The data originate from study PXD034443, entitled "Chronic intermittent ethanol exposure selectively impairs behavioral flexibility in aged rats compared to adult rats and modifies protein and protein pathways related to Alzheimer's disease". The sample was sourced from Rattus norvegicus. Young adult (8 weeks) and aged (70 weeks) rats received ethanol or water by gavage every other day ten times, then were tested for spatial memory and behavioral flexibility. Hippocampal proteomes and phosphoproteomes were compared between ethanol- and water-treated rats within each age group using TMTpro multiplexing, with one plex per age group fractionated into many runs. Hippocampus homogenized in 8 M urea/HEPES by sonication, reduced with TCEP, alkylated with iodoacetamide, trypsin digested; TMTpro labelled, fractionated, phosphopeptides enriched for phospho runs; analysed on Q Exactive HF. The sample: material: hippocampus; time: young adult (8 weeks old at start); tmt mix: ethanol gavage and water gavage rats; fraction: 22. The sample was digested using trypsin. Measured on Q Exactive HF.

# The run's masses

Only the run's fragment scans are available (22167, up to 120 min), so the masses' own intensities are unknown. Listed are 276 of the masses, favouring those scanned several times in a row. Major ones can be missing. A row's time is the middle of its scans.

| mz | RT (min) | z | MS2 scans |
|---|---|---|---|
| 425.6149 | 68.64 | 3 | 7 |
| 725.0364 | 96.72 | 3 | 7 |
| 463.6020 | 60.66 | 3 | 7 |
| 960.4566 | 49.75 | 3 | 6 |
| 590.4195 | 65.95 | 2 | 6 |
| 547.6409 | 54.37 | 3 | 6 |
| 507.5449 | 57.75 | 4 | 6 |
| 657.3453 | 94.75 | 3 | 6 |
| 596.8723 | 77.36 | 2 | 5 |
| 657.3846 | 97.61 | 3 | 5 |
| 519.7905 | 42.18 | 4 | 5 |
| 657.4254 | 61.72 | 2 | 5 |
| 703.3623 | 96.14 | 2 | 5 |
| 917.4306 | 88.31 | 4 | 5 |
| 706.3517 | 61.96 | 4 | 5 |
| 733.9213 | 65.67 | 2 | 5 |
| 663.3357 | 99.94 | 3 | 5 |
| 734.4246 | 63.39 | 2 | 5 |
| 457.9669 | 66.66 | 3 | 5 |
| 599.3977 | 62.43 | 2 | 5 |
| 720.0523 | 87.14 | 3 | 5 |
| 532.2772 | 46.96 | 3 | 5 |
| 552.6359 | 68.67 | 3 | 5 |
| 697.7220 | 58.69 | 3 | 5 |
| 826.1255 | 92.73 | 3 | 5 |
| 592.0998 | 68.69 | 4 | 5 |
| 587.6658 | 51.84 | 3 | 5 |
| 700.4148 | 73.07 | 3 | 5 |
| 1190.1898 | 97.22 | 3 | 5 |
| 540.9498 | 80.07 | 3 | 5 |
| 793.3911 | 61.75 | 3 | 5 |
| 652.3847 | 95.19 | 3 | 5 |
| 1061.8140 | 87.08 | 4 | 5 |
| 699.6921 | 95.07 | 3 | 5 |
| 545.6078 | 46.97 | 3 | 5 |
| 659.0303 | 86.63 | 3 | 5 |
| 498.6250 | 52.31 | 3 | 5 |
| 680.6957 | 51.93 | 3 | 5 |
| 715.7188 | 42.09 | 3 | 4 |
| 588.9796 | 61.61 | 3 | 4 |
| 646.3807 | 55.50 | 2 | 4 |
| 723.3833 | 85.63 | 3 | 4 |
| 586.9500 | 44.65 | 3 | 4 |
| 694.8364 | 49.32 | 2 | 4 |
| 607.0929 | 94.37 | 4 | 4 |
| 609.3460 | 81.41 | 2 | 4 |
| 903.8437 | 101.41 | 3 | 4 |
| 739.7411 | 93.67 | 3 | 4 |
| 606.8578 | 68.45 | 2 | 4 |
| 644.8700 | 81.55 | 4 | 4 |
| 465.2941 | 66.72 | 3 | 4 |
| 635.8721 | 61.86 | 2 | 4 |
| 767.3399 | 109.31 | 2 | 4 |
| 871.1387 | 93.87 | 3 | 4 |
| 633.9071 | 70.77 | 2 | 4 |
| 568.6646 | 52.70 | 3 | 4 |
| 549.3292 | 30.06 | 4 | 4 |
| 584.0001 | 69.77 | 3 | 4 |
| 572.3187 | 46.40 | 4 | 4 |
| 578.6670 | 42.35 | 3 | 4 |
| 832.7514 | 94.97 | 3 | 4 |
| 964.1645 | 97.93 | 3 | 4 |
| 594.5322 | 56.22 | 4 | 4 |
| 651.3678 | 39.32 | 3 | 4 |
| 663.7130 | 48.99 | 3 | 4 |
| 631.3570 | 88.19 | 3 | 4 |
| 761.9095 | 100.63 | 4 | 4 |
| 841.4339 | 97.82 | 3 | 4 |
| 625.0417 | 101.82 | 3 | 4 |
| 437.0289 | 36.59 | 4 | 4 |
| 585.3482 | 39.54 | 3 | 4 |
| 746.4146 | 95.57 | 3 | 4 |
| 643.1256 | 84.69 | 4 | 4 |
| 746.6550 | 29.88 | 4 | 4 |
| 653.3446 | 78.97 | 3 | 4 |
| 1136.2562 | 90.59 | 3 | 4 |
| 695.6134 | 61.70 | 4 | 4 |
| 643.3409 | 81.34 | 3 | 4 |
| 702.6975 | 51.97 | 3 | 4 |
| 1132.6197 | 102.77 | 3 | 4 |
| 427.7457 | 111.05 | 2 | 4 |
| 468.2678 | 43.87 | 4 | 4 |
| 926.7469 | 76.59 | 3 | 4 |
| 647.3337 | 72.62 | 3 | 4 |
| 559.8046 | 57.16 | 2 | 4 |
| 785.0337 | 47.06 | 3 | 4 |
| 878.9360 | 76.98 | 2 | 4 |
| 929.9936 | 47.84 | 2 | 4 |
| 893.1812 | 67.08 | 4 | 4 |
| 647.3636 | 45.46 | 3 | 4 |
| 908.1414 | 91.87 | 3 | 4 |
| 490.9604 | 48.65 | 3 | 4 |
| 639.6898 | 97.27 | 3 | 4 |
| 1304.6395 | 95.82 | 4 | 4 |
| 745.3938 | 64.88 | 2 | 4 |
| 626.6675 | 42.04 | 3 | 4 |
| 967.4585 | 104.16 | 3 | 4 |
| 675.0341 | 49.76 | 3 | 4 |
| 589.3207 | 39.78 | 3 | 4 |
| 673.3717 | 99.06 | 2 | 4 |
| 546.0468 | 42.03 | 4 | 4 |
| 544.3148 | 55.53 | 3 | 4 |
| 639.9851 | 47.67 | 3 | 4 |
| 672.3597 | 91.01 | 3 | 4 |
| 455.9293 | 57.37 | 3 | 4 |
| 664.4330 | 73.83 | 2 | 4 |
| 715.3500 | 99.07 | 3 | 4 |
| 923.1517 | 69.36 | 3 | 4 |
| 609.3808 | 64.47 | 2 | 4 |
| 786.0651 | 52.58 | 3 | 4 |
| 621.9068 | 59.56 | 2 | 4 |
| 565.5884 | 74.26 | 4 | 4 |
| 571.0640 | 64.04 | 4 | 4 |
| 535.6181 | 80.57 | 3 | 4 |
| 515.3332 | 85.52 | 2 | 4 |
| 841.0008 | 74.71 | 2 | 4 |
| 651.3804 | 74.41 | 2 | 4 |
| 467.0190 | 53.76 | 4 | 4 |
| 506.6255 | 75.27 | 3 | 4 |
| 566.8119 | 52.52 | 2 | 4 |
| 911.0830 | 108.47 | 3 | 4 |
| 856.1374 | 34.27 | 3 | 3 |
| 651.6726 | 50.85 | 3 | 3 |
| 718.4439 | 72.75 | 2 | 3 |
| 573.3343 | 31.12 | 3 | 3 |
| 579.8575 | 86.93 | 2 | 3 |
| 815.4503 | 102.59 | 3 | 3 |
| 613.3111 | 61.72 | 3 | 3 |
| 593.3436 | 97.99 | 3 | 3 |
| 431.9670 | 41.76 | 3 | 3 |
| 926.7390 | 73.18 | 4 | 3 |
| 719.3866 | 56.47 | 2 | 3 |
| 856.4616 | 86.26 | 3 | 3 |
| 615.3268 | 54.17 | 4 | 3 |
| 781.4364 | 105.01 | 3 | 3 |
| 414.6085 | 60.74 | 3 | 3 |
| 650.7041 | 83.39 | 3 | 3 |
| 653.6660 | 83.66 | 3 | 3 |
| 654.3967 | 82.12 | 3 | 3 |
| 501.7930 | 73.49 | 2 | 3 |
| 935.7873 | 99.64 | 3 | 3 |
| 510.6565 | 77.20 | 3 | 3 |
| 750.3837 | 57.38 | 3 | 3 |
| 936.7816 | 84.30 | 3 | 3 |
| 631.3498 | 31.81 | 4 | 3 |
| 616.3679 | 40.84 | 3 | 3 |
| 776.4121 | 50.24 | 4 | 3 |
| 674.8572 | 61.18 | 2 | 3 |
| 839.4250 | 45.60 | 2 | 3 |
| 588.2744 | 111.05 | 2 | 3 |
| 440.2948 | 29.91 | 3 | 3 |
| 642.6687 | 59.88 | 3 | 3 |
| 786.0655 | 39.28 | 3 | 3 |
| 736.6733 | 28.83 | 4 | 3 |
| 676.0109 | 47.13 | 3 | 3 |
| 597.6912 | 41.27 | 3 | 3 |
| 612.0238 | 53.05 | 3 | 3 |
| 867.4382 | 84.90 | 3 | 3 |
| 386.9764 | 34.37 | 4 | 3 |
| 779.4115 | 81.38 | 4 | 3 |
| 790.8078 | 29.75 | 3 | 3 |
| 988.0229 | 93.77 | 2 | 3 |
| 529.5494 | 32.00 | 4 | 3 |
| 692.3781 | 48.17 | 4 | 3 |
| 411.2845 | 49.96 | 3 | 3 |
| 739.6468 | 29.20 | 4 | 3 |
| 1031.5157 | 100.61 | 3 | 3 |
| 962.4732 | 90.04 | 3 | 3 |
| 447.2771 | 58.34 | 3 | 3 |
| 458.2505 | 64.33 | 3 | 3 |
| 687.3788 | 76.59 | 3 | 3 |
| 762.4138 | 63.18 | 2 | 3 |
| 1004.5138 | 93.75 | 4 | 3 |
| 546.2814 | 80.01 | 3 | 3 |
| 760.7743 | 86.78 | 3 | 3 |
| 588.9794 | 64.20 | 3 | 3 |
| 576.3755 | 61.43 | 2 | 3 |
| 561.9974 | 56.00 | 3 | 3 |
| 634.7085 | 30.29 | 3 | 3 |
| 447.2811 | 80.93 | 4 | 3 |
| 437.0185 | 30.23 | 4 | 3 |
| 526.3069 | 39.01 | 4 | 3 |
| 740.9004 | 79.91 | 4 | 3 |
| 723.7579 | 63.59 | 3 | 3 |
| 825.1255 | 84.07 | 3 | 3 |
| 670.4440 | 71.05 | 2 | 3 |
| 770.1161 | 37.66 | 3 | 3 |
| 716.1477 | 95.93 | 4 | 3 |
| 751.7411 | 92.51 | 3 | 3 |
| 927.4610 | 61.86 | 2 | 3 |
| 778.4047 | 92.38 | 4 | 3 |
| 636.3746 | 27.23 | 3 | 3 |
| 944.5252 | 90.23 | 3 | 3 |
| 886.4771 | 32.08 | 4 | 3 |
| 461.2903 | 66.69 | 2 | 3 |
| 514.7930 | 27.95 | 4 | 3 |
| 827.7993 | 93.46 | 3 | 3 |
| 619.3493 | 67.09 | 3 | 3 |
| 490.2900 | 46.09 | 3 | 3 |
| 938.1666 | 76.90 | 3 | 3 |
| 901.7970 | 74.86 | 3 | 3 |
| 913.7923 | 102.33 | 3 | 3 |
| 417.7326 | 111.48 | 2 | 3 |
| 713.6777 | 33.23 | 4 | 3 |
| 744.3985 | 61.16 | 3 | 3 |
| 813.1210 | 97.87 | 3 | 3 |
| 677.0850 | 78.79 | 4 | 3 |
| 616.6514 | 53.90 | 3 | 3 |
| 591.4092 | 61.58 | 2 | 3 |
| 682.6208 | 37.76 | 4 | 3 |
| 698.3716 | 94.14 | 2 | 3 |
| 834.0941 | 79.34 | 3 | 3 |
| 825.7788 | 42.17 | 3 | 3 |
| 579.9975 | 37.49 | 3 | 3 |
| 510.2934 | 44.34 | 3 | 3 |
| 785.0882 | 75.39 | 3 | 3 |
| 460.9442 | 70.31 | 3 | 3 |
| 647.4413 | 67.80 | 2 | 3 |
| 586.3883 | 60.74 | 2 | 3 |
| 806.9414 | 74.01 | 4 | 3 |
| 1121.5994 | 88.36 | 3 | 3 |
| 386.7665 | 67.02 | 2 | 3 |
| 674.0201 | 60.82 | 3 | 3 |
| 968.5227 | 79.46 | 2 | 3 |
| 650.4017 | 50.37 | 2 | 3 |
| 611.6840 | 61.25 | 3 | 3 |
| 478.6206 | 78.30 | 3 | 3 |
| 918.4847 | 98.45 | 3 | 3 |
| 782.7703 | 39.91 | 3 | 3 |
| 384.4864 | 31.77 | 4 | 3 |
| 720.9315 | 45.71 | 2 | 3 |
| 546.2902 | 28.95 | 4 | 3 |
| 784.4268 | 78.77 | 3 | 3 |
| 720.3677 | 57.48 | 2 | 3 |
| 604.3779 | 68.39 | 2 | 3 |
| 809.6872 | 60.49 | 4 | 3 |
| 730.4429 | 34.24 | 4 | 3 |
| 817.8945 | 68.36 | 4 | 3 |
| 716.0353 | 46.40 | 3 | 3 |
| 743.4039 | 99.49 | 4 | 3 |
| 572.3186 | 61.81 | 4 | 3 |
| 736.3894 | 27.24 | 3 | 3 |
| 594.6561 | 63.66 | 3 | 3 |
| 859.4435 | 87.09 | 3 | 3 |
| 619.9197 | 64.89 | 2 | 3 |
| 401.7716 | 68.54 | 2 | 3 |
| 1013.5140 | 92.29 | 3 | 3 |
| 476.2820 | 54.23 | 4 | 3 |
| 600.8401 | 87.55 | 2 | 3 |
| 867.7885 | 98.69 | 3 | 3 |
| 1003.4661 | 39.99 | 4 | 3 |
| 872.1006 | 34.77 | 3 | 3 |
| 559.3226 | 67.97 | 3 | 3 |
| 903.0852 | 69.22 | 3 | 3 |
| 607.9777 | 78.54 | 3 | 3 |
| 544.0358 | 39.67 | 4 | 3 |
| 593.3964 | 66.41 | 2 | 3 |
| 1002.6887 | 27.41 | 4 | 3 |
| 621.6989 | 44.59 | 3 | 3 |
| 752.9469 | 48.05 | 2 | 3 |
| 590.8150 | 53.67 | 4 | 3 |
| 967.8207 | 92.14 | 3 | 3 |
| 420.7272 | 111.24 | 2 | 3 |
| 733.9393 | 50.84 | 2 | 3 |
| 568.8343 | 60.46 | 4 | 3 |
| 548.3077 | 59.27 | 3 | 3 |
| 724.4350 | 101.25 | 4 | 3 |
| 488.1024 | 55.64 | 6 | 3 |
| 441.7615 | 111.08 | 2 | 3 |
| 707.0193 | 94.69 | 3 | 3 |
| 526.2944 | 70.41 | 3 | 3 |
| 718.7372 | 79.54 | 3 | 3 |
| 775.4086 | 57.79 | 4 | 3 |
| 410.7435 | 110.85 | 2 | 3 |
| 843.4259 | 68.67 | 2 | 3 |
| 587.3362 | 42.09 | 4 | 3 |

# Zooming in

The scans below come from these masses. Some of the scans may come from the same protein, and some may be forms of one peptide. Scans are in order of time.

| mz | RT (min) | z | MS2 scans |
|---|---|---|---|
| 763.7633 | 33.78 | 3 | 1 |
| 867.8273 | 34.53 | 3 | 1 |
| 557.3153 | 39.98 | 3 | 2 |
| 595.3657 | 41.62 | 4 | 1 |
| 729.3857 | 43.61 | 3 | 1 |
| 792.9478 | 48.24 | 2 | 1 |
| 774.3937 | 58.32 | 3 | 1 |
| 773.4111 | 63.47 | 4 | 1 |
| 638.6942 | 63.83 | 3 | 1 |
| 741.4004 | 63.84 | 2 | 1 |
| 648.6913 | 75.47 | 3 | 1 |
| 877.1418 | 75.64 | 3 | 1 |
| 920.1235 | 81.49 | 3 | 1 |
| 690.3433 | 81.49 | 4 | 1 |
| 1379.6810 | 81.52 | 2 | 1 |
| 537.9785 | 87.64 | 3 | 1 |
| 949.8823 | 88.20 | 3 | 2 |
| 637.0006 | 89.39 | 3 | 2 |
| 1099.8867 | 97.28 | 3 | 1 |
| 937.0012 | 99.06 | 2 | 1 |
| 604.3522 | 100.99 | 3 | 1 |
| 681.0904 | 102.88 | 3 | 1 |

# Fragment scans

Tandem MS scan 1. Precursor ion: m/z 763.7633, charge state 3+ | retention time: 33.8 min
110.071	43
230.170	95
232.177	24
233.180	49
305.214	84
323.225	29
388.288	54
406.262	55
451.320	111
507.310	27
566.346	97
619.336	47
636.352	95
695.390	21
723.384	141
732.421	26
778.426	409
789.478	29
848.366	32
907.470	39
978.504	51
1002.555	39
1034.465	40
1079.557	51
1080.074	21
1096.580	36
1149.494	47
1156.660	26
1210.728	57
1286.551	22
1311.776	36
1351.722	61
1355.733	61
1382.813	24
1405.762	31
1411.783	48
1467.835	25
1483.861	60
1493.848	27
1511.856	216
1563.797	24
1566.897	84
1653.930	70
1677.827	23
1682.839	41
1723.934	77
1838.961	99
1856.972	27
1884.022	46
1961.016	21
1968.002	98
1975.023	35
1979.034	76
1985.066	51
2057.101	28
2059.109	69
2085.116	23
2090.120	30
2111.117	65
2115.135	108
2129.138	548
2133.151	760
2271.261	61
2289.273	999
Candidates:
1) [TMTpro]-TTESPSATK[TMTpro]PDDK[TMTpro]	99%
Protein: Microtubule-associated protein 6 (Map6, Q63560)
Assigned peaks: 451.320 -> y1, 566.346 -> y2, 778.426 -> y4, 1210.728 -> y5, 1311.776 -> y6, 1382.813 -> y7, 1566.897 -> y9, 1653.930 -> y10, 1884.022 -> y12, 406.262 -> b1, 507.310 -> b2, 636.352 -> b3, 723.384 -> b4, 907.470 -> b6, 978.504 -> b7, 1079.557 -> b8, 1511.856 -> b9, 1723.934 -> b11, 1838.961 -> b12, 1493.848 -> b9-H2O, 695.390 -> a4, 1483.861 -> a9, 2289.273 -> prec, 789.478 -> int PSATK[TMTpro], 305.214 -> tag ion
Another precursor seems to contribute: [TMTpro]-NEAIQAAHDSVAQEGQC[Carbamidomethyl]R (3+, m/z 763.37): 619.336 -> b3, 732.421 -> b4, 848.366 -> y7, 1002.555 -> b7, 1034.465 -> y9, 1149.494 -> y10, 1286.551 -> y11

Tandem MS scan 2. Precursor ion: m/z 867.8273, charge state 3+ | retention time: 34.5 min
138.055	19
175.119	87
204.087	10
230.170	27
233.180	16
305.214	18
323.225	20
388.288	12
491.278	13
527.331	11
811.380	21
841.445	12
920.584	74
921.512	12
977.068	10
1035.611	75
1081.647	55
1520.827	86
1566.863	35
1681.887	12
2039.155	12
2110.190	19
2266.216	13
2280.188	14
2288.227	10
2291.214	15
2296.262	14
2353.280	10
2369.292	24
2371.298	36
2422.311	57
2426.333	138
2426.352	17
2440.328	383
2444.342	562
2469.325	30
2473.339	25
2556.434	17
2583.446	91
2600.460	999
Candidates:
1) [TMTpro]-GEASK[TMTpro]PTTADN[Deamidated]K[TMTpro]VVDR	90%
Protein: Microtubule-associated protein 6 (Map6, Q63560)
Assigned peaks: 175.119 -> y1, 920.584 -> y5, 1035.611 -> y6, 1520.827 -> y11, 977.068 -> y12++, 491.278 -> b2, 1081.647 -> b5, 1566.863 -> b10, 1681.887 -> b11, 841.445 -> b11++, 305.214 -> tag ion

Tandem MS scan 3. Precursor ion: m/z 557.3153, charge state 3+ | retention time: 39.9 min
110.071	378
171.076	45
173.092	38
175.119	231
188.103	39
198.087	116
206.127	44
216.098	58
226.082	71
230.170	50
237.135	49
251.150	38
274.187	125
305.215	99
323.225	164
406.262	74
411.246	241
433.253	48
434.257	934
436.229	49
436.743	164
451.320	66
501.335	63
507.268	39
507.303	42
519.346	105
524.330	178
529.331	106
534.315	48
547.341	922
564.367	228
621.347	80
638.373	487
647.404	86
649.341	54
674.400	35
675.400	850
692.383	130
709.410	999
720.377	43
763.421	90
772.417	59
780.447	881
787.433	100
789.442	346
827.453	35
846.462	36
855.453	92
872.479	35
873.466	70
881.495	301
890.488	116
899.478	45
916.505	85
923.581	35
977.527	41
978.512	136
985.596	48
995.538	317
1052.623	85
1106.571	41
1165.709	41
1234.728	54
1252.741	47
Candidates:
1) [TMTpro]-ELQNTAANLHVR	99%
Protein: Secretory carrier-associated membrane protein (Scamp2, A0A8I6GL39)
Assigned peaks: 175.119 -> y1, 274.187 -> y2, 411.246 -> y3, 206.127 -> y3++, 524.330 -> y4, 638.373 -> y5, 709.410 -> y6, 780.447 -> y7, 881.495 -> y8, 995.538 -> y9, 434.257 -> b1, 547.341 -> b2, 675.400 -> b3, 789.442 -> b4, 890.488 -> b5, 507.303 -> y4-NH3, 621.347 -> y5-NH3, 692.383 -> y6-NH3, 763.421 -> y7-NH3, 977.527 -> y9-H2O, 978.512 -> y9-NH3, 1106.571 -> y10-NH3, 529.331 -> b2-H2O, 772.417 -> b4-NH3, 872.479 -> b5-H2O, 873.466 -> b5-NH3, 406.262 -> a1, 519.346 -> a2, 647.404 -> a3, 173.092 -> int TA, 188.103 -> int NT-CO, 198.087 -> int NT-H2O, 216.098 -> int NT, 237.135 -> int HV, 251.150 -> int LH, 436.229 -> int ANLH, 110.071 -> immonium H, 305.215 -> tag ion

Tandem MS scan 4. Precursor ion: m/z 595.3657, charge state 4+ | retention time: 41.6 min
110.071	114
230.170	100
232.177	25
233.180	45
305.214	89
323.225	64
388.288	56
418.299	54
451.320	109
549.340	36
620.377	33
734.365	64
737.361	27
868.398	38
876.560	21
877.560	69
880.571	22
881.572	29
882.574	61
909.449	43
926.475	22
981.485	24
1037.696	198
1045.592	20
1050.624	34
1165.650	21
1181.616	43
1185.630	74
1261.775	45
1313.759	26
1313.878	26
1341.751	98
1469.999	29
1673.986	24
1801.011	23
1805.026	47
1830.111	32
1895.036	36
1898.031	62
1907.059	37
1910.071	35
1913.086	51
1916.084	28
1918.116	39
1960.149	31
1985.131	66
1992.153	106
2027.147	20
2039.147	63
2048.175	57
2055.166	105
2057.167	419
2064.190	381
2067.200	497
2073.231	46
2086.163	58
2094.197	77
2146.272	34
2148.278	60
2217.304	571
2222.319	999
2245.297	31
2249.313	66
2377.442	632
Candidates:
1) [TMTpro]-LMAC[Carbamidomethyl]EK[TMTpro]PGK[TMTpro]K[TMTpro]	90%
Protein: Cytochrome c oxidase assembly factor 7 (Coa7, A6JYU7)
Assigned peaks: 451.320 -> y1, 1037.696 -> y4, 1469.999 -> y5, 1830.111 -> y8, 418.299 -> b1, 549.340 -> b2, 620.377 -> b3, 909.449 -> b5, 1341.751 -> b6, 1313.759 -> a6, 305.214 -> tag ion

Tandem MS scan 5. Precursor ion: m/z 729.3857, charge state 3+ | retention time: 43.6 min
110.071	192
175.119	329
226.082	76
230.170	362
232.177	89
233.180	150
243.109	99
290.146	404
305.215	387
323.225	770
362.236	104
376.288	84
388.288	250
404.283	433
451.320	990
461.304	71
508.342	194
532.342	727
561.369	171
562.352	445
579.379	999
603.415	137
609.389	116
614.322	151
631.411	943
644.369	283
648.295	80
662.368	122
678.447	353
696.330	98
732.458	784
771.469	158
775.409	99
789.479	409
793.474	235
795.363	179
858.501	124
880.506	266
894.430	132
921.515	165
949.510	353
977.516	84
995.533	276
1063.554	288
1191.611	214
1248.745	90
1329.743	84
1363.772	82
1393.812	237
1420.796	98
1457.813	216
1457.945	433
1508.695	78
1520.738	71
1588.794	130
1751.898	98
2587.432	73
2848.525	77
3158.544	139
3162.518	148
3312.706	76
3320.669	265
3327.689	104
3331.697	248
Candidates:
1) [TMTpro]-VQVTGC[Carbamidomethyl]NQDSDVQK[TMTpro]	99%
Protein: Adrenocortical dysplasia protein homolog (Acd, Q4FZR5)
Assigned peaks: 451.320 -> y1, 579.379 -> y2, 678.447 -> y3, 793.474 -> y4, 880.506 -> y5, 995.533 -> y6, 404.283 -> b1, 532.342 -> b2, 631.411 -> b3, 732.458 -> b4, 789.479 -> b5, 949.510 -> b6, 1063.554 -> b7, 1191.611 -> b8, 1508.695 -> b11, 561.369 -> y2-H2O, 562.352 -> y2-NH3, 977.516 -> y6-H2O, 771.469 -> b5-H2O, 376.288 -> a1, 603.415 -> a3, 921.515 -> a6, 243.109 -> int NQ, 305.215 -> tag ion

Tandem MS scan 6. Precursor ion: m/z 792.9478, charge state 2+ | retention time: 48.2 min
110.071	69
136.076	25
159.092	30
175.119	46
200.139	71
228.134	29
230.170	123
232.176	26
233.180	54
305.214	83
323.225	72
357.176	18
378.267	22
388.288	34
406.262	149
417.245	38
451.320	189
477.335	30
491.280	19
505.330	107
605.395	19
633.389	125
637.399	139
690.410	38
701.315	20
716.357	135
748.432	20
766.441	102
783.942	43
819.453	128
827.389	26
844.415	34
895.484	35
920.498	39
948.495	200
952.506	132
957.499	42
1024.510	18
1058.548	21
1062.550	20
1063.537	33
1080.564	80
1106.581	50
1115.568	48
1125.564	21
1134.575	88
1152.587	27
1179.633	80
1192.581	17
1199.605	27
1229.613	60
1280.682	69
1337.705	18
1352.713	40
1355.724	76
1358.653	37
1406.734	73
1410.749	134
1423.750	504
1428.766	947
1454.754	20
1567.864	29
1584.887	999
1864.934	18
Candidates:
1) [TMTpro]-TVQGEEWK[TMTpro]	99%
Protein: threonine--tRNA ligase (Tars3, A0A8I6AAW1)
Assigned peaks: 451.320 -> y1, 637.399 -> y2, 766.441 -> y3, 895.484 -> y4, 952.506 -> y5, 1080.564 -> y6, 1179.633 -> y7, 406.262 -> b1, 505.330 -> b2, 633.389 -> b3, 690.410 -> b4, 819.453 -> b5, 948.495 -> b6, 1134.575 -> b7, 748.432 -> y3-H2O, 1062.550 -> y6-H2O, 1063.537 -> y6-NH3, 378.267 -> a1, 477.335 -> a2, 605.395 -> a3, 920.498 -> a6, 1106.581 -> a7, 783.942 -> prec-H2O++, 1584.887 -> prec, 159.092 -> immonium W, 305.214 -> tag ion

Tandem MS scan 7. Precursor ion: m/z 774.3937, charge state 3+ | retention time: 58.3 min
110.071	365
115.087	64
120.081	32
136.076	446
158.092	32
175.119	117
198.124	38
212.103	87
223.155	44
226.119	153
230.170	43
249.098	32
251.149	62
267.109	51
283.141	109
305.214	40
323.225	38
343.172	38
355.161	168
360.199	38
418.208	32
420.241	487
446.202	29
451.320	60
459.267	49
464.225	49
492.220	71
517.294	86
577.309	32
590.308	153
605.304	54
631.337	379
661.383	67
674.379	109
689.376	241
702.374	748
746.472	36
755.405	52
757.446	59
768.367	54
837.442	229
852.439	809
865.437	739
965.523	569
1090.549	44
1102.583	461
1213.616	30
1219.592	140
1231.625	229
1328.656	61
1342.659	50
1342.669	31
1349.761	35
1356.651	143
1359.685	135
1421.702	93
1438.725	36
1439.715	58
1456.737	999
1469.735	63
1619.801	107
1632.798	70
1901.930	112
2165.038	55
Candidates:
1) [TMTpro]-DPNAYPQEHLYVMVNAR	99%
Protein: Methylosome subunit pICln (Clns1a, Q04753)
Assigned peaks: 175.119 -> y1, 360.199 -> y3, 459.267 -> y4, 590.308 -> y5, 689.376 -> y6, 852.439 -> y7, 965.523 -> y8, 1102.583 -> y9, 1231.625 -> y10, 1359.685 -> y11, 1456.737 -> y12, 1619.801 -> y13, 1901.930 -> y16, 420.241 -> b1, 517.294 -> b2, 631.337 -> b3, 702.374 -> b4, 865.437 -> b5, 1090.549 -> b7, 1219.592 -> b8, 1356.651 -> b9, 1469.735 -> b10, 1632.798 -> b11, 158.092 -> y1-NH3, 343.172 -> y3-NH3, 418.208 -> y7-NH3++, 1213.616 -> y10-H2O, 1342.659 -> y11-NH3, 1438.725 -> y12-H2O, 1439.715 -> y12-NH3, 674.379 -> a4, 837.442 -> a5, 1328.656 -> a9, 198.124 -> int PQ-CO, 212.103 -> int PN, 223.155 -> int HL-CO, 226.119 -> int PQ, 249.098 -> int EH-H2O, 251.149 -> int HL, 267.109 -> int EH, 283.141 -> int PNA, 355.161 -> int PQE, 446.202 -> int PNAY, 492.220 -> int PQEH, 605.304 -> int PQEHL, 768.367 -> int PQEHLY, 110.071 -> immonium H, 136.076 -> immonium Y, 305.214 -> tag ion

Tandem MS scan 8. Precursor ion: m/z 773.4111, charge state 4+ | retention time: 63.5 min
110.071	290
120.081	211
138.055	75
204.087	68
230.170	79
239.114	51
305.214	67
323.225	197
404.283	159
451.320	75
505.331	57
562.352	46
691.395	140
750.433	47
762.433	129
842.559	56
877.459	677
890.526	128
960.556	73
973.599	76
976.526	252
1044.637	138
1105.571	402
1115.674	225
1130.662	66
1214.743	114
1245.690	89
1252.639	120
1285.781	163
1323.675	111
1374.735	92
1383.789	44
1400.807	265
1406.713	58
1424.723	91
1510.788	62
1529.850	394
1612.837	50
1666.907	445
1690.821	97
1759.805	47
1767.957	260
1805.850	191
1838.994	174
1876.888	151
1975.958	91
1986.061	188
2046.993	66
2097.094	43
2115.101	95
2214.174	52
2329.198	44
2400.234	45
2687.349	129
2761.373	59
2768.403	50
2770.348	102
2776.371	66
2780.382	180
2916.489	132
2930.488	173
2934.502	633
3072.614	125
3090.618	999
Candidates: no reliable match

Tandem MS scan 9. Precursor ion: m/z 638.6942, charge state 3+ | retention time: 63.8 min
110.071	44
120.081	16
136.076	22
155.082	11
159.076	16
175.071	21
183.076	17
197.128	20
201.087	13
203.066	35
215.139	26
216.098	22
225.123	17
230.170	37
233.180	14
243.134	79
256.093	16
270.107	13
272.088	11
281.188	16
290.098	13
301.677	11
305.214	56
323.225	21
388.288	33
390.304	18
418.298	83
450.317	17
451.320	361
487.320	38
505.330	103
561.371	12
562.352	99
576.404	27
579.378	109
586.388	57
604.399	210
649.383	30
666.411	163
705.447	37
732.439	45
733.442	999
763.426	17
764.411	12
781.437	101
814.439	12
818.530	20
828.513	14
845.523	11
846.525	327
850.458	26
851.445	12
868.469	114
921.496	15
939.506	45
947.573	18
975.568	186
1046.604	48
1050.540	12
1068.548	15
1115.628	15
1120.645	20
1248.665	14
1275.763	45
Candidates:
1) [TMTpro]-LSVELEASDSQK[TMTpro]	99%
Protein: EFR3 homolog A (Efr3a, A0ABK0LXL3)
Assigned peaks: 451.320 -> y1, 579.378 -> y2, 666.411 -> y3, 781.437 -> y4, 868.469 -> y5, 939.506 -> y6, 1068.548 -> y7, 418.298 -> b1, 505.330 -> b2, 604.399 -> b3, 733.442 -> b4, 846.525 -> b5, 975.568 -> b6, 1046.604 -> b7, 1248.665 -> b9, 561.371 -> y2-H2O, 562.352 -> y2-NH3, 649.383 -> y3-NH3, 763.426 -> y4-H2O, 764.411 -> y4-NH3, 850.458 -> y5-H2O, 851.445 -> y5-NH3, 921.496 -> y6-H2O, 1050.540 -> y7-H2O, 487.320 -> b2-H2O, 586.388 -> b3-H2O, 828.513 -> b5-H2O, 1115.628 -> b8-H2O, 390.304 -> a1, 576.404 -> a3, 705.447 -> a4, 818.530 -> a5, 947.573 -> a6, 159.076 -> int AS, 175.071 -> int SD-CO, 183.076 -> int EA-H2O, 201.087 -> int EA, 203.066 -> int SD, 215.139 -> int EL-CO, 216.098 -> int SQ, 225.123 -> int EL-H2O, 243.134 -> int EL, 272.088 -> int SDS-H2O, 290.098 -> int SDS, 305.214 -> tag ion

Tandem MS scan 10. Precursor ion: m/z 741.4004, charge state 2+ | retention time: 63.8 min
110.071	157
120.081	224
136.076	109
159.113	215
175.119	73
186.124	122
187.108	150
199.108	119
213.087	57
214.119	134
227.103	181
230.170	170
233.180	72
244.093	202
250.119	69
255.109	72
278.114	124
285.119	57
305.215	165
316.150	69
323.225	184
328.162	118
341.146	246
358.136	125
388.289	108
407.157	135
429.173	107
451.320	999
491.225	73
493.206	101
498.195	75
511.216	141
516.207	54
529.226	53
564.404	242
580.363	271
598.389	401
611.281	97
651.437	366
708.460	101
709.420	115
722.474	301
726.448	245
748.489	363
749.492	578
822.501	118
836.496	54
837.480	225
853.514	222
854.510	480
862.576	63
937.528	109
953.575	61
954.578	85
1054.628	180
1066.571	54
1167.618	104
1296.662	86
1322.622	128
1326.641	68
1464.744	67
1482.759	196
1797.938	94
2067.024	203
Candidates:
1) DQNASIMASLK[TMTpro]	99%
Protein: Microtubule-associated protein 6 (Map6, Q63560)
Assigned peaks: 451.320 -> y1, 564.404 -> y2, 651.437 -> y3, 722.474 -> y4, 853.514 -> y5, 244.093 -> b2, 358.136 -> b3, 429.173 -> b4, 516.207 -> b5, 498.195 -> b5-H2O, 611.281 -> b6-H2O, 305.215 -> tag ion

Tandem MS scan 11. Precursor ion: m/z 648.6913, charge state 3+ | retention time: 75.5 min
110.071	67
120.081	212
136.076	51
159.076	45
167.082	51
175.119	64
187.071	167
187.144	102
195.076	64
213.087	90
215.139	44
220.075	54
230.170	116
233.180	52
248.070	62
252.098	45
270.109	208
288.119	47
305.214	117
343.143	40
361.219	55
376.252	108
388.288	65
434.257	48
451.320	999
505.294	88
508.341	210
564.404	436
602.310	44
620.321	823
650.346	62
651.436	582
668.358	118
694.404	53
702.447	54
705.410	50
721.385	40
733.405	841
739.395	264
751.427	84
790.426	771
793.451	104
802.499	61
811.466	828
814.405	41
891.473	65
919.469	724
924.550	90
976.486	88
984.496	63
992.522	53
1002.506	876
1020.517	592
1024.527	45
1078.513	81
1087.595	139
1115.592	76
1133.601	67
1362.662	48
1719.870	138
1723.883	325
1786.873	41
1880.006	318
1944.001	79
Candidates:
1) [TMTpro]-AEDLGETIC[Carbamidomethyl]SLK[TMTpro]	99%
Protein: Kinesin-like protein (Kifc2, A0A0G2K857)
Assigned peaks: 451.320 -> y1, 564.404 -> y2, 651.436 -> y3, 811.466 -> y4, 924.550 -> y5, 376.252 -> b1, 505.294 -> b2, 620.321 -> b3, 733.405 -> b4, 790.426 -> b5, 919.469 -> b6, 1020.517 -> b7, 1133.601 -> b8, 793.451 -> y4-H2O, 602.310 -> b3-H2O, 1002.506 -> b7-H2O, 1115.592 -> b8-H2O, 1362.662 -> b10-H2O, 705.410 -> a4, 891.473 -> a6, 992.522 -> a7, 159.076 -> int GE-CO, 187.071 -> int GE, 187.144 -> int TI-CO, 215.139 -> int TI, 220.075 -> int C[Carbamidomethyl]S-CO, 248.070 -> int C[Carbamidomethyl]S, 270.109 -> int GET-H2O, 288.119 -> int GET, 305.214 -> tag ion

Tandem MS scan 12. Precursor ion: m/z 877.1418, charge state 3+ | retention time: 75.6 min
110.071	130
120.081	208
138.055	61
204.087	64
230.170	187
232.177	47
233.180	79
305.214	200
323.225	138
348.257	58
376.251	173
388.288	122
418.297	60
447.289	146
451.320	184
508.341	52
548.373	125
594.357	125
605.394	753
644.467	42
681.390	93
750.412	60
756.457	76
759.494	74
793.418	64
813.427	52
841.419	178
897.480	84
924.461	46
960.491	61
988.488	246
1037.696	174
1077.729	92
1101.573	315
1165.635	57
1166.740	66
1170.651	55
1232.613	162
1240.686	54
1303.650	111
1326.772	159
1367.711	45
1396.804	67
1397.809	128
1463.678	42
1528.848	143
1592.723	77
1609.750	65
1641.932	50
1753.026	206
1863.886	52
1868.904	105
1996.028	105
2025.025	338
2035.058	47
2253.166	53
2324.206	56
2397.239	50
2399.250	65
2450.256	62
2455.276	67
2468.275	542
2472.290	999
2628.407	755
Candidates:
1) [TMTpro]-AAFSC[Carbamidomethyl]FLMAC[Carbamidomethyl]EK[TMTpro]PGK[TMTpro]	99%
Protein: Cytochrome c oxidase assembly factor 7 (Coa7, A6JYU7)
Assigned peaks: 451.320 -> y1, 508.341 -> y2, 605.394 -> y3, 1037.696 -> y4, 1166.740 -> y5, 1326.772 -> y6, 1397.809 -> y7, 1528.848 -> y8, 1641.932 -> y9, 376.251 -> b1, 447.289 -> b2, 594.357 -> b3, 681.390 -> b4, 841.419 -> b5, 988.488 -> b6, 1101.573 -> b7, 1232.613 -> b8, 1303.650 -> b9, 1463.678 -> b10, 1592.723 -> b11, 2025.025 -> b12, 348.257 -> a1, 813.427 -> a5, 960.491 -> a6, 793.418 -> int AC[Carbamidomethyl]EK[TMTpro], 120.081 -> immonium F, 305.214 -> tag ion

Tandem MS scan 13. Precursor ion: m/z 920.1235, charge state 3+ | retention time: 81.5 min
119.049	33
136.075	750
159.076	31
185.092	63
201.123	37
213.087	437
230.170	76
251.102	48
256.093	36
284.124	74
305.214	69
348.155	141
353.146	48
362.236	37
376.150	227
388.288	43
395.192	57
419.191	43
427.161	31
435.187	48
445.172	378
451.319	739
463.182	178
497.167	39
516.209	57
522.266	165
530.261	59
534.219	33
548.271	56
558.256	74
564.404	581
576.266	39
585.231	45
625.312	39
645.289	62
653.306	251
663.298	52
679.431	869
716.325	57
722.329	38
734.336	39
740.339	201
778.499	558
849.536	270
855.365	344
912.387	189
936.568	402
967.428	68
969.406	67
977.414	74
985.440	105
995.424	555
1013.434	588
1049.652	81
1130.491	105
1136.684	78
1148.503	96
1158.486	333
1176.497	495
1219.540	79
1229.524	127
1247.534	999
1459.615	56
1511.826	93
Candidates:
1) [TMTpro]-GC[Carbamidomethyl]MSDGTYAPDYSLSAVDLK[TMTpro]	99%
Protein: Phosphodiesterase (Pde1a, A0A8I5Y792)
Assigned peaks: 451.319 -> y1, 564.404 -> y2, 679.431 -> y3, 778.499 -> y4, 849.536 -> y5, 936.568 -> y6, 1049.652 -> y7, 1136.684 -> y8, 1511.826 -> y11, 362.236 -> b1, 522.266 -> b2, 653.306 -> b3, 740.339 -> b4, 855.365 -> b5, 912.387 -> b6, 1013.434 -> b7, 1176.497 -> b8, 1247.534 -> b9, 1459.615 -> b11, 722.329 -> b4-H2O, 995.424 -> b7-H2O, 1158.486 -> b8-H2O, 1229.524 -> b9-H2O, 625.312 -> a3, 985.440 -> a7, 1148.503 -> a8, 1219.540 -> a9, 159.076 -> int GT, 185.092 -> int PD-CO, 201.123 -> int SL, 213.087 -> int PD, 251.102 -> int YS, 284.124 -> int APD, 376.150 -> int PDY, 463.182 -> int PDYS, 576.266 -> int PDYSL, 663.298 -> int PDYSLS, 136.075 -> immonium Y, 305.214 -> tag ion

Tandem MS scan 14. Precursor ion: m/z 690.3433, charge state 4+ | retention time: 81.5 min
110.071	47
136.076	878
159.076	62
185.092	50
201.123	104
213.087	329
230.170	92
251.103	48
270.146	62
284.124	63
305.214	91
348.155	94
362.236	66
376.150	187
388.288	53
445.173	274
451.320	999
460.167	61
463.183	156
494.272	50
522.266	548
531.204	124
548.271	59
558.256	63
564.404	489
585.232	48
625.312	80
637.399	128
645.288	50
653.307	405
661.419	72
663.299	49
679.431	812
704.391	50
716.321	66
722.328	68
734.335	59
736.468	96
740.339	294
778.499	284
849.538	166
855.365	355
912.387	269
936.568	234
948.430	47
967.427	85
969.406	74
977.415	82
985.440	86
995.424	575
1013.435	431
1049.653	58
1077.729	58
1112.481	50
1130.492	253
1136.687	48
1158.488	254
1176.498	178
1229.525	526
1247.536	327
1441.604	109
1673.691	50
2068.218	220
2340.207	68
The same neutral mass as scan 13, at another charge and at about the same time. The peaks in common include that scan's y1, y2, y3, y4, y5, y6, y7 and y8.
Candidates:
1) [TMTpro]-GC[Carbamidomethyl]MSDGTYAPDYSLSAVDLK[TMTpro]	99%
Protein: Phosphodiesterase (Pde1a, A0A8I5Y792)
Assigned peaks: 451.320 -> y1, 564.404 -> y2, 679.431 -> y3, 778.499 -> y4, 849.538 -> y5, 936.568 -> y6, 1049.653 -> y7, 1136.687 -> y8, 362.236 -> b1, 522.266 -> b2, 653.307 -> b3, 740.339 -> b4, 855.365 -> b5, 912.387 -> b6, 1013.435 -> b7, 1176.498 -> b8, 1247.536 -> b9, 661.419 -> y3-H2O, 722.328 -> b4-H2O, 995.424 -> b7-H2O, 1158.488 -> b8-H2O, 1229.525 -> b9-H2O, 1441.604 -> b11-H2O, 494.272 -> a2, 625.312 -> a3, 985.440 -> a7, 159.076 -> int GT, 185.092 -> int PD-CO, 201.123 -> int SL, 213.087 -> int PD, 251.103 -> int YS, 284.124 -> int APD, 376.150 -> int PDY, 463.183 -> int PDYS, 663.299 -> int PDYSLS, 136.076 -> immonium Y, 305.214 -> tag ion

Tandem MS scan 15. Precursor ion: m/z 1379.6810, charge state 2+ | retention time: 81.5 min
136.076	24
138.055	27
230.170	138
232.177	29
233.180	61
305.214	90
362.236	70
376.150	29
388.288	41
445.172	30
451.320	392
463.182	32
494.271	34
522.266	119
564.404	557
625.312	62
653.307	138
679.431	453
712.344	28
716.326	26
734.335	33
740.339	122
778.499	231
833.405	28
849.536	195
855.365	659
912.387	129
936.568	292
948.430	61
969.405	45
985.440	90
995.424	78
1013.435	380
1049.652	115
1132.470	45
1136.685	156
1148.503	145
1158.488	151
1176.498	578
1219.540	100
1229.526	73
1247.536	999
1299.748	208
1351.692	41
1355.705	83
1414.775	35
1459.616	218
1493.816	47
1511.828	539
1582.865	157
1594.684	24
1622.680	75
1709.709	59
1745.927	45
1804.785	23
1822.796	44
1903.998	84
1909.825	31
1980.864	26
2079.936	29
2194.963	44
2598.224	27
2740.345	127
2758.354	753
Same neutral mass as scan 13, at another charge and at about the same time. Shared peaks include scan 13's y2, y3, y4, y5, y6, y7, y8 and y11.
Candidates:
1) [TMTpro]-GC[Carbamidomethyl]MSDGTYAPDYSLSAVDLK[TMTpro]	99%
Protein: Phosphodiesterase (Pde1a, A0A8I5Y792)
Assigned peaks: 451.320 -> y1, 564.404 -> y2, 679.431 -> y3, 778.499 -> y4, 849.536 -> y5, 936.568 -> y6, 1049.652 -> y7, 1136.685 -> y8, 1299.748 -> y9, 1414.775 -> y10, 1511.828 -> y11, 1582.865 -> y12, 1745.927 -> y13, 1903.998 -> y15, 362.236 -> b1, 522.266 -> b2, 653.307 -> b3, 740.339 -> b4, 855.365 -> b5, 912.387 -> b6, 1013.435 -> b7, 1176.498 -> b8, 1247.536 -> b9, 1459.616 -> b11, 1622.680 -> b12, 1709.709 -> b13, 1822.796 -> b14, 1909.825 -> b15, 1980.864 -> b16, 2079.936 -> b17, 2194.963 -> b18, 1493.816 -> y11-H2O, 995.424 -> b7-H2O, 1158.488 -> b8-H2O, 1229.526 -> b9-H2O, 1804.785 -> b14-H2O, 494.271 -> a2, 625.312 -> a3, 712.344 -> a4, 985.440 -> a7, 1148.503 -> a8, 1219.540 -> a9, 1594.684 -> a12, 2758.354 -> prec, 376.150 -> int PDY, 463.182 -> int PDYS, 136.076 -> immonium Y, 305.214 -> tag ion

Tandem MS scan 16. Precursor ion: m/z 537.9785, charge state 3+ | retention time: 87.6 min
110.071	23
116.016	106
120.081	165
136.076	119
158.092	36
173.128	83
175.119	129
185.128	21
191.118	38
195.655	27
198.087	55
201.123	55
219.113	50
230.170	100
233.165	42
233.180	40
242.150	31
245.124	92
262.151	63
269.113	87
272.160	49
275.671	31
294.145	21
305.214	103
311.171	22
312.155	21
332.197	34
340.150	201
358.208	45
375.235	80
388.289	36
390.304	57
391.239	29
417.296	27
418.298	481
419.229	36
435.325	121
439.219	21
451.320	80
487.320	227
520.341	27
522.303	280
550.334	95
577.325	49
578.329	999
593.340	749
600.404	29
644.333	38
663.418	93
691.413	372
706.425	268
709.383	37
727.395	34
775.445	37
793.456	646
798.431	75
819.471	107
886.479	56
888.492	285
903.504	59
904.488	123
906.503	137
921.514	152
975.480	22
Candidates:
1) [TMTpro]-LC[Carbamidomethyl]LQSIAFISR	99%
Protein: Transmembrane protein 33 (Tmem33, Q9Z142)
Assigned peaks: 175.119 -> y1, 262.151 -> y2, 375.235 -> y3, 522.303 -> y4, 593.340 -> y5, 706.425 -> y6, 793.456 -> y7, 921.514 -> y8, 418.298 -> b1, 578.329 -> b2, 691.413 -> b3, 819.471 -> b4, 906.503 -> b5, 158.092 -> y1-NH3, 245.124 -> y2-NH3, 358.208 -> y3-NH3, 775.445 -> y7-H2O, 903.504 -> y8-H2O, 904.488 -> y8-NH3, 888.492 -> b5-H2O, 390.304 -> a1, 550.334 -> a2, 663.418 -> a3, 173.128 -> int SI-CO, 185.128 -> int IA, 191.118 -> int AF-CO, 201.123 -> int SI, 219.113 -> int AF, 242.150 -> int LQ, 272.160 -> int SIA, 332.197 -> int IAF, 419.229 -> int SIAF, 120.081 -> immonium F, 305.214 -> tag ion

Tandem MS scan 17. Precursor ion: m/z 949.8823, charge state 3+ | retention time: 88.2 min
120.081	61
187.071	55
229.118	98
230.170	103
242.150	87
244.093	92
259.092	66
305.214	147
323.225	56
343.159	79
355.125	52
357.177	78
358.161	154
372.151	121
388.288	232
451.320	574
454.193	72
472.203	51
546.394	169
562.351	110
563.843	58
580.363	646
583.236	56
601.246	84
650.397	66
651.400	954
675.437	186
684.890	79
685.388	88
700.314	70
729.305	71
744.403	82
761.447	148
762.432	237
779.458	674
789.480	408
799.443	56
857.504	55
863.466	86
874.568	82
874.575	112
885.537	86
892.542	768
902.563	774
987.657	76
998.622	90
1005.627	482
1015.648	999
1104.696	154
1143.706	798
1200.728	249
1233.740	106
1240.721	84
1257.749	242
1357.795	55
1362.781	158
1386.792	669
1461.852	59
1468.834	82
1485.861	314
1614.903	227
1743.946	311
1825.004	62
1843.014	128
Candidates:
1) K[TMTpro]LENLLQGGEVEEVILQAEK[TMTpro]	99%
Protein: NADH dehydrogenase [ubiquinone] 1 alpha subcomplex subunit 5 (Ndufa5, Q63362)
Assigned peaks: 451.320 -> y1, 580.363 -> y2, 651.400 -> y3, 779.458 -> y4, 892.542 -> y5, 1005.627 -> y6, 1104.696 -> y7, 1233.740 -> y8, 1362.781 -> y9, 1461.852 -> y10, 546.394 -> b2, 675.437 -> b3, 789.480 -> b4, 902.563 -> b5, 1015.648 -> b6, 1143.706 -> b7, 1200.728 -> b8, 1257.749 -> b9, 1386.792 -> b10, 1485.861 -> b11, 1614.903 -> b12, 1743.946 -> b13, 1843.014 -> b14, 562.351 -> y2-H2O, 761.447 -> y4-H2O, 762.432 -> y4-NH3, 885.537 -> b5-NH3, 998.622 -> b6-NH3, 563.843 -> b7-NH3++, 1240.721 -> b9-NH3, 684.890 -> b10-H2O++, 685.388 -> b10-NH3++, 1468.834 -> b11-NH3, 799.443 -> b12-NH3++, 863.466 -> b13-H2O++, 1825.004 -> b14-H2O, 874.568 -> a5, 987.657 -> a6, 187.071 -> int GE, 229.118 -> int EV, 242.150 -> int LQ, 244.093 -> int EN, 259.092 -> int EE, 343.159 -> int GGEV, 357.177 -> int LEN, 358.161 -> int EVE, 372.151 -> int QGGE, 305.214 -> tag ion

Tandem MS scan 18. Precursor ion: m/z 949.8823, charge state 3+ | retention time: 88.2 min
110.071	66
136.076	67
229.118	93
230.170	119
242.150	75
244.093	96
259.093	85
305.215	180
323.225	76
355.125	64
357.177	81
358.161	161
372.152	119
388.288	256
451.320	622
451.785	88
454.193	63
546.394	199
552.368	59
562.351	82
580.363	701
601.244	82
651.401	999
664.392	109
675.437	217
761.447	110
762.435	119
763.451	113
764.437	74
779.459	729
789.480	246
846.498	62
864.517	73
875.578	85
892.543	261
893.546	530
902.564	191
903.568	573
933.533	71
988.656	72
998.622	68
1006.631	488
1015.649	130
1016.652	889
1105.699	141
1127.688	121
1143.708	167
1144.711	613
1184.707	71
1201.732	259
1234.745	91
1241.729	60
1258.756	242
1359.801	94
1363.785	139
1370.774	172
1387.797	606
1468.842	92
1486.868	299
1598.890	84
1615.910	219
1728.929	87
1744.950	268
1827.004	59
Same precursor as scan 17 and at about the same time. The peaks in common include that scan's b5, b6, b7, y1, y2, y3, y4 and y5.
Candidates:
1) K[TMTpro]LENLLQGGEVEEVILQAEK[TMTpro]	95%
2) [TMTpro]-KLENLLQGGEVEEVILQAEK[TMTpro]	5%
Protein: NADH dehydrogenase [ubiquinone] 1 alpha subcomplex subunit 5 (Ndufa5, Q63362)
Assigned peaks (best match): 451.320 -> y1, 580.363 -> y2, 651.401 -> y3, 779.459 -> y4, 892.543 -> y5, 546.394 -> b2, 675.437 -> b3, 789.480 -> b4, 902.564 -> b5, 451.785 -> b5++, 1015.649 -> b6, 1143.708 -> b7, 562.351 -> y2-H2O, 761.447 -> y4-H2O, 762.435 -> y4-NH3, 998.622 -> b6-NH3, 1468.842 -> b11-NH3, 244.093 -> int GGE, 357.177 -> int LEN, 358.161 -> int EVE, 372.152 -> int QGGE, 305.215 -> tag ion

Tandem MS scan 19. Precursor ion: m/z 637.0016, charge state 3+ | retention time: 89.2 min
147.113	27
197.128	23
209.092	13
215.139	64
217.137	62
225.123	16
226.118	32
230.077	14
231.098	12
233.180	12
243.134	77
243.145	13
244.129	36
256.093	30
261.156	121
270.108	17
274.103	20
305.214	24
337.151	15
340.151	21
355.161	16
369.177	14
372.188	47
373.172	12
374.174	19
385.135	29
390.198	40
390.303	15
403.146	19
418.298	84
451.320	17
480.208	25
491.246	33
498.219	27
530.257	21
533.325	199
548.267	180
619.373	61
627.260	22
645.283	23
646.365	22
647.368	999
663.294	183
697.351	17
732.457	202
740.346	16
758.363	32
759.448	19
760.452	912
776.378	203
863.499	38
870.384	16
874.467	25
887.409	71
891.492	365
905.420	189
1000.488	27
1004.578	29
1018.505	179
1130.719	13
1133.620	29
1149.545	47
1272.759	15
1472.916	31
Candidates: unknown

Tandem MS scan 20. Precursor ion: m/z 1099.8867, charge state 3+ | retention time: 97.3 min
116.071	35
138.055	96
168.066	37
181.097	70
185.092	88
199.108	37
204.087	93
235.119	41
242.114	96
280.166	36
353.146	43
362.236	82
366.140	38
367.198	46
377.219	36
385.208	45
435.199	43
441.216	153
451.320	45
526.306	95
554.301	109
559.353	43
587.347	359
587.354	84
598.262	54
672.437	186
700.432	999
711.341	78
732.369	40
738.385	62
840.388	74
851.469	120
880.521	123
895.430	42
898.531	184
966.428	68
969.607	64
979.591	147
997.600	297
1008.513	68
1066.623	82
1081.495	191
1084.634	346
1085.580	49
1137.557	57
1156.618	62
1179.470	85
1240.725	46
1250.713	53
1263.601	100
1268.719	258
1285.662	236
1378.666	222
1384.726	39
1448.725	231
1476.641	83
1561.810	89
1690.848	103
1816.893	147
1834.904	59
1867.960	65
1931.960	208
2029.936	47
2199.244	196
Candidates:
1) [TMTpro]-GPQLPTVSPSPPVM[Oxidation]IPTVPHAEYIEGS[Phospho]P	75%
2) [TMTpro]-GPQLPTVSPSPP[Oxidation]VMIPTVPHAEYIEGS[Phospho]P	5%
Protein: Microtubule-associated protein 6 (Map6, Q63560), if the peptide is right
Assigned peaks (best match): 116.071 -> y1, 1179.470 -> y10, 1476.641 -> y13, 2029.936 -> y18, 362.236 -> b1, 587.347 -> b3, 700.432 -> b4, 898.531 -> b6, 997.600 -> b7, 1084.634 -> b8, 1268.719 -> b10, 185.092 -> y2-H3PO4, 242.114 -> y3-H3PO4, 1081.495 -> y10-H3PO4, 1378.666 -> y13-H3PO4, 1834.904 -> y17-H3PO4, 1931.960 -> y18-H3PO4, 880.521 -> b6-H2O, 979.591 -> b7-H2O, 1066.623 -> b8-H2O, 1250.713 -> b10-H2O, 559.353 -> a3, 672.437 -> a4, 969.607 -> a7, 1240.725 -> a10, 181.097 -> int PT-H2O, 199.108 -> int PT, 235.119 -> int PH, 385.208 -> int PTVS, 435.199 -> int PHAE, 441.216 -> int PPVM[Oxidation], 554.301 -> int PPVM[Oxidation]I, 598.262 -> int PHAEY, 711.341 -> int PHAEYI

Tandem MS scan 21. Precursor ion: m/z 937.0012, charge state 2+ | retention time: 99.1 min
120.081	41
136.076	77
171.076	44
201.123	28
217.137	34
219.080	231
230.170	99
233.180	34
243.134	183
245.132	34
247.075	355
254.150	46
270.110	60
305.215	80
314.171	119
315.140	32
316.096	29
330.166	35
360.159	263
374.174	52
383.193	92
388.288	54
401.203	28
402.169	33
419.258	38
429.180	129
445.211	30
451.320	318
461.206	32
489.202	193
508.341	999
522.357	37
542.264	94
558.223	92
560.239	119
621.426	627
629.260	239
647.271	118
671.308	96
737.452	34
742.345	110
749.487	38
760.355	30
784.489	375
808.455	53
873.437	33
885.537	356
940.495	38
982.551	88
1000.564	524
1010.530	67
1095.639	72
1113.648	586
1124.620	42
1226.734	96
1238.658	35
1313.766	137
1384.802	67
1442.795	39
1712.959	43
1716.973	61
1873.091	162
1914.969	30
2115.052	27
Candidates:
1) DMLEASILDTYLGK[TMTpro]	99%
Protein: T-complex protein 1 subunit theta (Cct8, D4ACB8)
Assigned peaks: 451.320 -> y1, 508.341 -> y2, 621.426 -> y3, 784.489 -> y4, 885.537 -> y5, 1000.564 -> y6, 1113.648 -> y7, 1226.734 -> y8, 1313.766 -> y9, 1384.802 -> y10, 247.075 -> b2, 360.159 -> b3, 489.202 -> b4, 560.239 -> b5, 647.271 -> b6, 760.355 -> b7, 873.437 -> b8, 982.551 -> y6-H2O, 1095.639 -> y7-H2O, 629.260 -> b6-H2O, 742.345 -> b7-H2O, 219.080 -> a2, 461.206 -> a4, 201.123 -> int SI, 217.137 -> int ML-CO, 243.134 -> int LE, 245.132 -> int ML, 314.171 -> int LEA, 330.166 -> int LDT, 374.174 -> int MLE, 401.203 -> int LEAS, 445.211 -> int MLEA, 136.076 -> immonium Y, 305.215 -> tag ion

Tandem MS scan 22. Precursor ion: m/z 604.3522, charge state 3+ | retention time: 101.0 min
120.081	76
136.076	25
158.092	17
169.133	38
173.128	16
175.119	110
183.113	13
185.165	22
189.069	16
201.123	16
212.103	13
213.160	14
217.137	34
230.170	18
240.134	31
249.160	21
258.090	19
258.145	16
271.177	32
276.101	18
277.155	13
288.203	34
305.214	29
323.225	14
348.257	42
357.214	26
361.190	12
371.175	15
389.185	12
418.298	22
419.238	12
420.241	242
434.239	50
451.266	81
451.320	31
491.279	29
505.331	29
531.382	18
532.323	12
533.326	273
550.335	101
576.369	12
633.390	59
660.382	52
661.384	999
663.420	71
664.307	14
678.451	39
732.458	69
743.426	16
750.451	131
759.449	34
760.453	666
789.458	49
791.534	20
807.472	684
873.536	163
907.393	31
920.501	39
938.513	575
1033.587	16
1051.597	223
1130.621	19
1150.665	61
Candidates:
1) [TMTpro]-DIQVLMGSLVYLR	99%
Protein: Required for meiotic nuclear division 5 homolog A (Rmnd5a, A0ABK0M194)
Assigned peaks: 175.119 -> y1, 288.203 -> y2, 451.266 -> y3, 550.335 -> y4, 663.420 -> y5, 750.451 -> y6, 807.472 -> y7, 938.513 -> y8, 1051.597 -> y9, 1150.665 -> y10, 420.241 -> b1, 533.326 -> b2, 661.384 -> b3, 760.453 -> b4, 873.536 -> b5, 158.092 -> y1-NH3, 271.177 -> y2-NH3, 434.239 -> y3-NH3, 532.323 -> y4-H2O, 789.458 -> y7-H2O, 920.501 -> y8-H2O, 1033.587 -> y9-H2O, 743.426 -> b4-NH3, 1130.621 -> b8-H2O, 505.331 -> a2, 633.390 -> a3, 732.458 -> a4, 173.128 -> int SL-CO, 183.113 -> int SL-H2O, 185.165 -> int VL-CO, 189.069 -> int MG, 201.123 -> int SL, 213.160 -> int VL, 240.134 -> int GSL-H2O, 249.160 -> int YL-CO, 258.090 -> int MGS-H2O, 258.145 -> int GSL, 276.101 -> int MGS, 277.155 -> int YL, 357.214 -> int GSLV, 389.185 -> int LMGS, 136.076 -> immonium Y, 305.214 -> tag ion

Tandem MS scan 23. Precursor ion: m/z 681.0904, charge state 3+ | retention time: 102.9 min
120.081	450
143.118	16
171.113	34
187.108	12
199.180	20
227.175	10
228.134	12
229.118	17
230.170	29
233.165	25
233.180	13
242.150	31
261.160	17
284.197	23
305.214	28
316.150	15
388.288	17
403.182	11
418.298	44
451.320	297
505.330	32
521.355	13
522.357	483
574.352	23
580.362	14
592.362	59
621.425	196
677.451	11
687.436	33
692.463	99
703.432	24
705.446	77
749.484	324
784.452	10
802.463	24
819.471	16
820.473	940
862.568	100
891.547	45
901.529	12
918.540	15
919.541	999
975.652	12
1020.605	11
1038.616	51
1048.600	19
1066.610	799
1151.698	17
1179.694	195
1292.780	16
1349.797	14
Candidates:
1) [TMTpro]-LSSLDVFIIGAVAK[TMTpro]	99%
Protein: Peroxisomal membrane protein PMP34 (Slc25a17, B2GUY8)
Assigned peaks: 451.320 -> y1, 522.357 -> y2, 621.425 -> y3, 692.463 -> y4, 749.484 -> y5, 862.568 -> y6, 975.652 -> y7, 418.298 -> b1, 505.330 -> b2, 592.362 -> b3, 705.446 -> b4, 820.473 -> b5, 919.541 -> b6, 1066.610 -> b7, 1179.694 -> b8, 1292.780 -> b9, 1349.797 -> b10, 574.352 -> b3-H2O, 687.436 -> b4-H2O, 802.463 -> b5-H2O, 901.529 -> b6-H2O, 1048.600 -> b7-H2O, 677.451 -> a4, 891.547 -> a6, 1038.616 -> a7, 1151.698 -> a8, 143.118 -> int IG-CO, 171.113 -> int IG, 199.180 -> int II-CO, 227.175 -> int II, 228.134 -> int GAV, 229.118 -> int LD, 233.165 -> int FI-CO, 242.150 -> int IGA, 261.160 -> int FI, 284.197 -> int IIG, 316.150 -> int SLD, 403.182 -> int SSLD, 120.081 -> immonium F, 305.214 -> tag ion

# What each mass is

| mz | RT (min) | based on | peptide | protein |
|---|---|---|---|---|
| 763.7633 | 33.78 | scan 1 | [TMTpro]-TTESPSATK[TMTpro]PDDK[TMTpro] | Map6 |
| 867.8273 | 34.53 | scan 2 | [TMTpro]-GEASK[TMTpro]PTTADN[Deamidated]K[TMTpro]VVDR | Map6 |
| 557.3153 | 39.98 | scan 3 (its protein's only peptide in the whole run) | [TMTpro]-ELQNTAANLHVR | Scamp2 (rests on one peptide) |
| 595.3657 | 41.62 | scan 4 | [TMTpro]-LMAC[Carbamidomethyl]EK[TMTpro]PGK[TMTpro]K[TMTpro] | Coa7 |
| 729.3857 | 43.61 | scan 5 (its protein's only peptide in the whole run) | [TMTpro]-VQVTGC[Carbamidomethyl]NQDSDVQK[TMTpro] | Acd (rests on one peptide) |
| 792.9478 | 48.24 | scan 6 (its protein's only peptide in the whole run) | [TMTpro]-TVQGEEWK[TMTpro] | Tars3 (rests on one peptide) |
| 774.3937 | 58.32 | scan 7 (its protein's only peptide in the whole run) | [TMTpro]-DPNAYPQEHLYVMVNAR | Clns1a (rests on one peptide) |
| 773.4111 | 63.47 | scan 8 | unknown | - |
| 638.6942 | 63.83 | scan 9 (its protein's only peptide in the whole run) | [TMTpro]-LSVELEASDSQK[TMTpro] | Efr3a (rests on one peptide) |
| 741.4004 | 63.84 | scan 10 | DQNASIMASLK[TMTpro] | Map6 |
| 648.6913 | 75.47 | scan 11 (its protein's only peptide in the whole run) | [TMTpro]-AEDLGETIC[Carbamidomethyl]SLK[TMTpro] | Kifc2 (rests on one peptide) |
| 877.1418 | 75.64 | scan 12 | [TMTpro]-AAFSC[Carbamidomethyl]FLMAC[Carbamidomethyl]EK[TMTpro]PGK[TMTpro] | Coa7 |
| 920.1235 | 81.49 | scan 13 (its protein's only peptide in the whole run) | [TMTpro]-GC[Carbamidomethyl]MSDGTYAPDYSLSAVDLK[TMTpro] | Pde1a (rests on one peptide) |
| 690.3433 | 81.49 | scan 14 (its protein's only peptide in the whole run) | [TMTpro]-GC[Carbamidomethyl]MSDGTYAPDYSLSAVDLK[TMTpro] | Pde1a (rests on one peptide) |
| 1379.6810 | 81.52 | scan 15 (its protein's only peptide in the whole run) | [TMTpro]-GC[Carbamidomethyl]MSDGTYAPDYSLSAVDLK[TMTpro] | Pde1a (rests on one peptide) |
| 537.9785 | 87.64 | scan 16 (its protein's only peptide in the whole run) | [TMTpro]-LC[Carbamidomethyl]LQSIAFISR | Tmem33 (rests on one peptide) |
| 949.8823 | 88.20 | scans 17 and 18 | K[TMTpro]LENLLQGGEVEEVILQAEK[TMTpro] | Ndufa5 |
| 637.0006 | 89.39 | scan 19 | unknown | - |
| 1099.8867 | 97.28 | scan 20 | [TMTpro]-GPQLPTVSPSPPVM[Oxidation]IPTVPHAEYIEGS[Phospho]P (uncertain) | Map6, if the peptide is right |
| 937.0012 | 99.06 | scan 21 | DMLEASILDTYLGK[TMTpro] | Cct8 |
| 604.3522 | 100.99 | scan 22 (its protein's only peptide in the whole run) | [TMTpro]-DIQVLMGSLVYLR | Rmnd5a (rests on one peptide) |
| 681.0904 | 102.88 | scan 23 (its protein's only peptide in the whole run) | [TMTpro]-LSSLDVFIIGAVAK[TMTpro] | Slc25a17 (rests on one peptide) |

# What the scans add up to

- Scans 1, 2 and 10: 3 peptides of Microtubule-associated protein 6 (Map6, Q63560). These scans cover residues 517-532, 587-599 and 791-801 of its 952 residues. Scan 20 may belong here too.
- Scans 4 and 12: 2 peptides of Cytochrome c oxidase assembly factor 7 (Coa7, A6JYU7). These scans cover residues 91-106 of its 231 residues.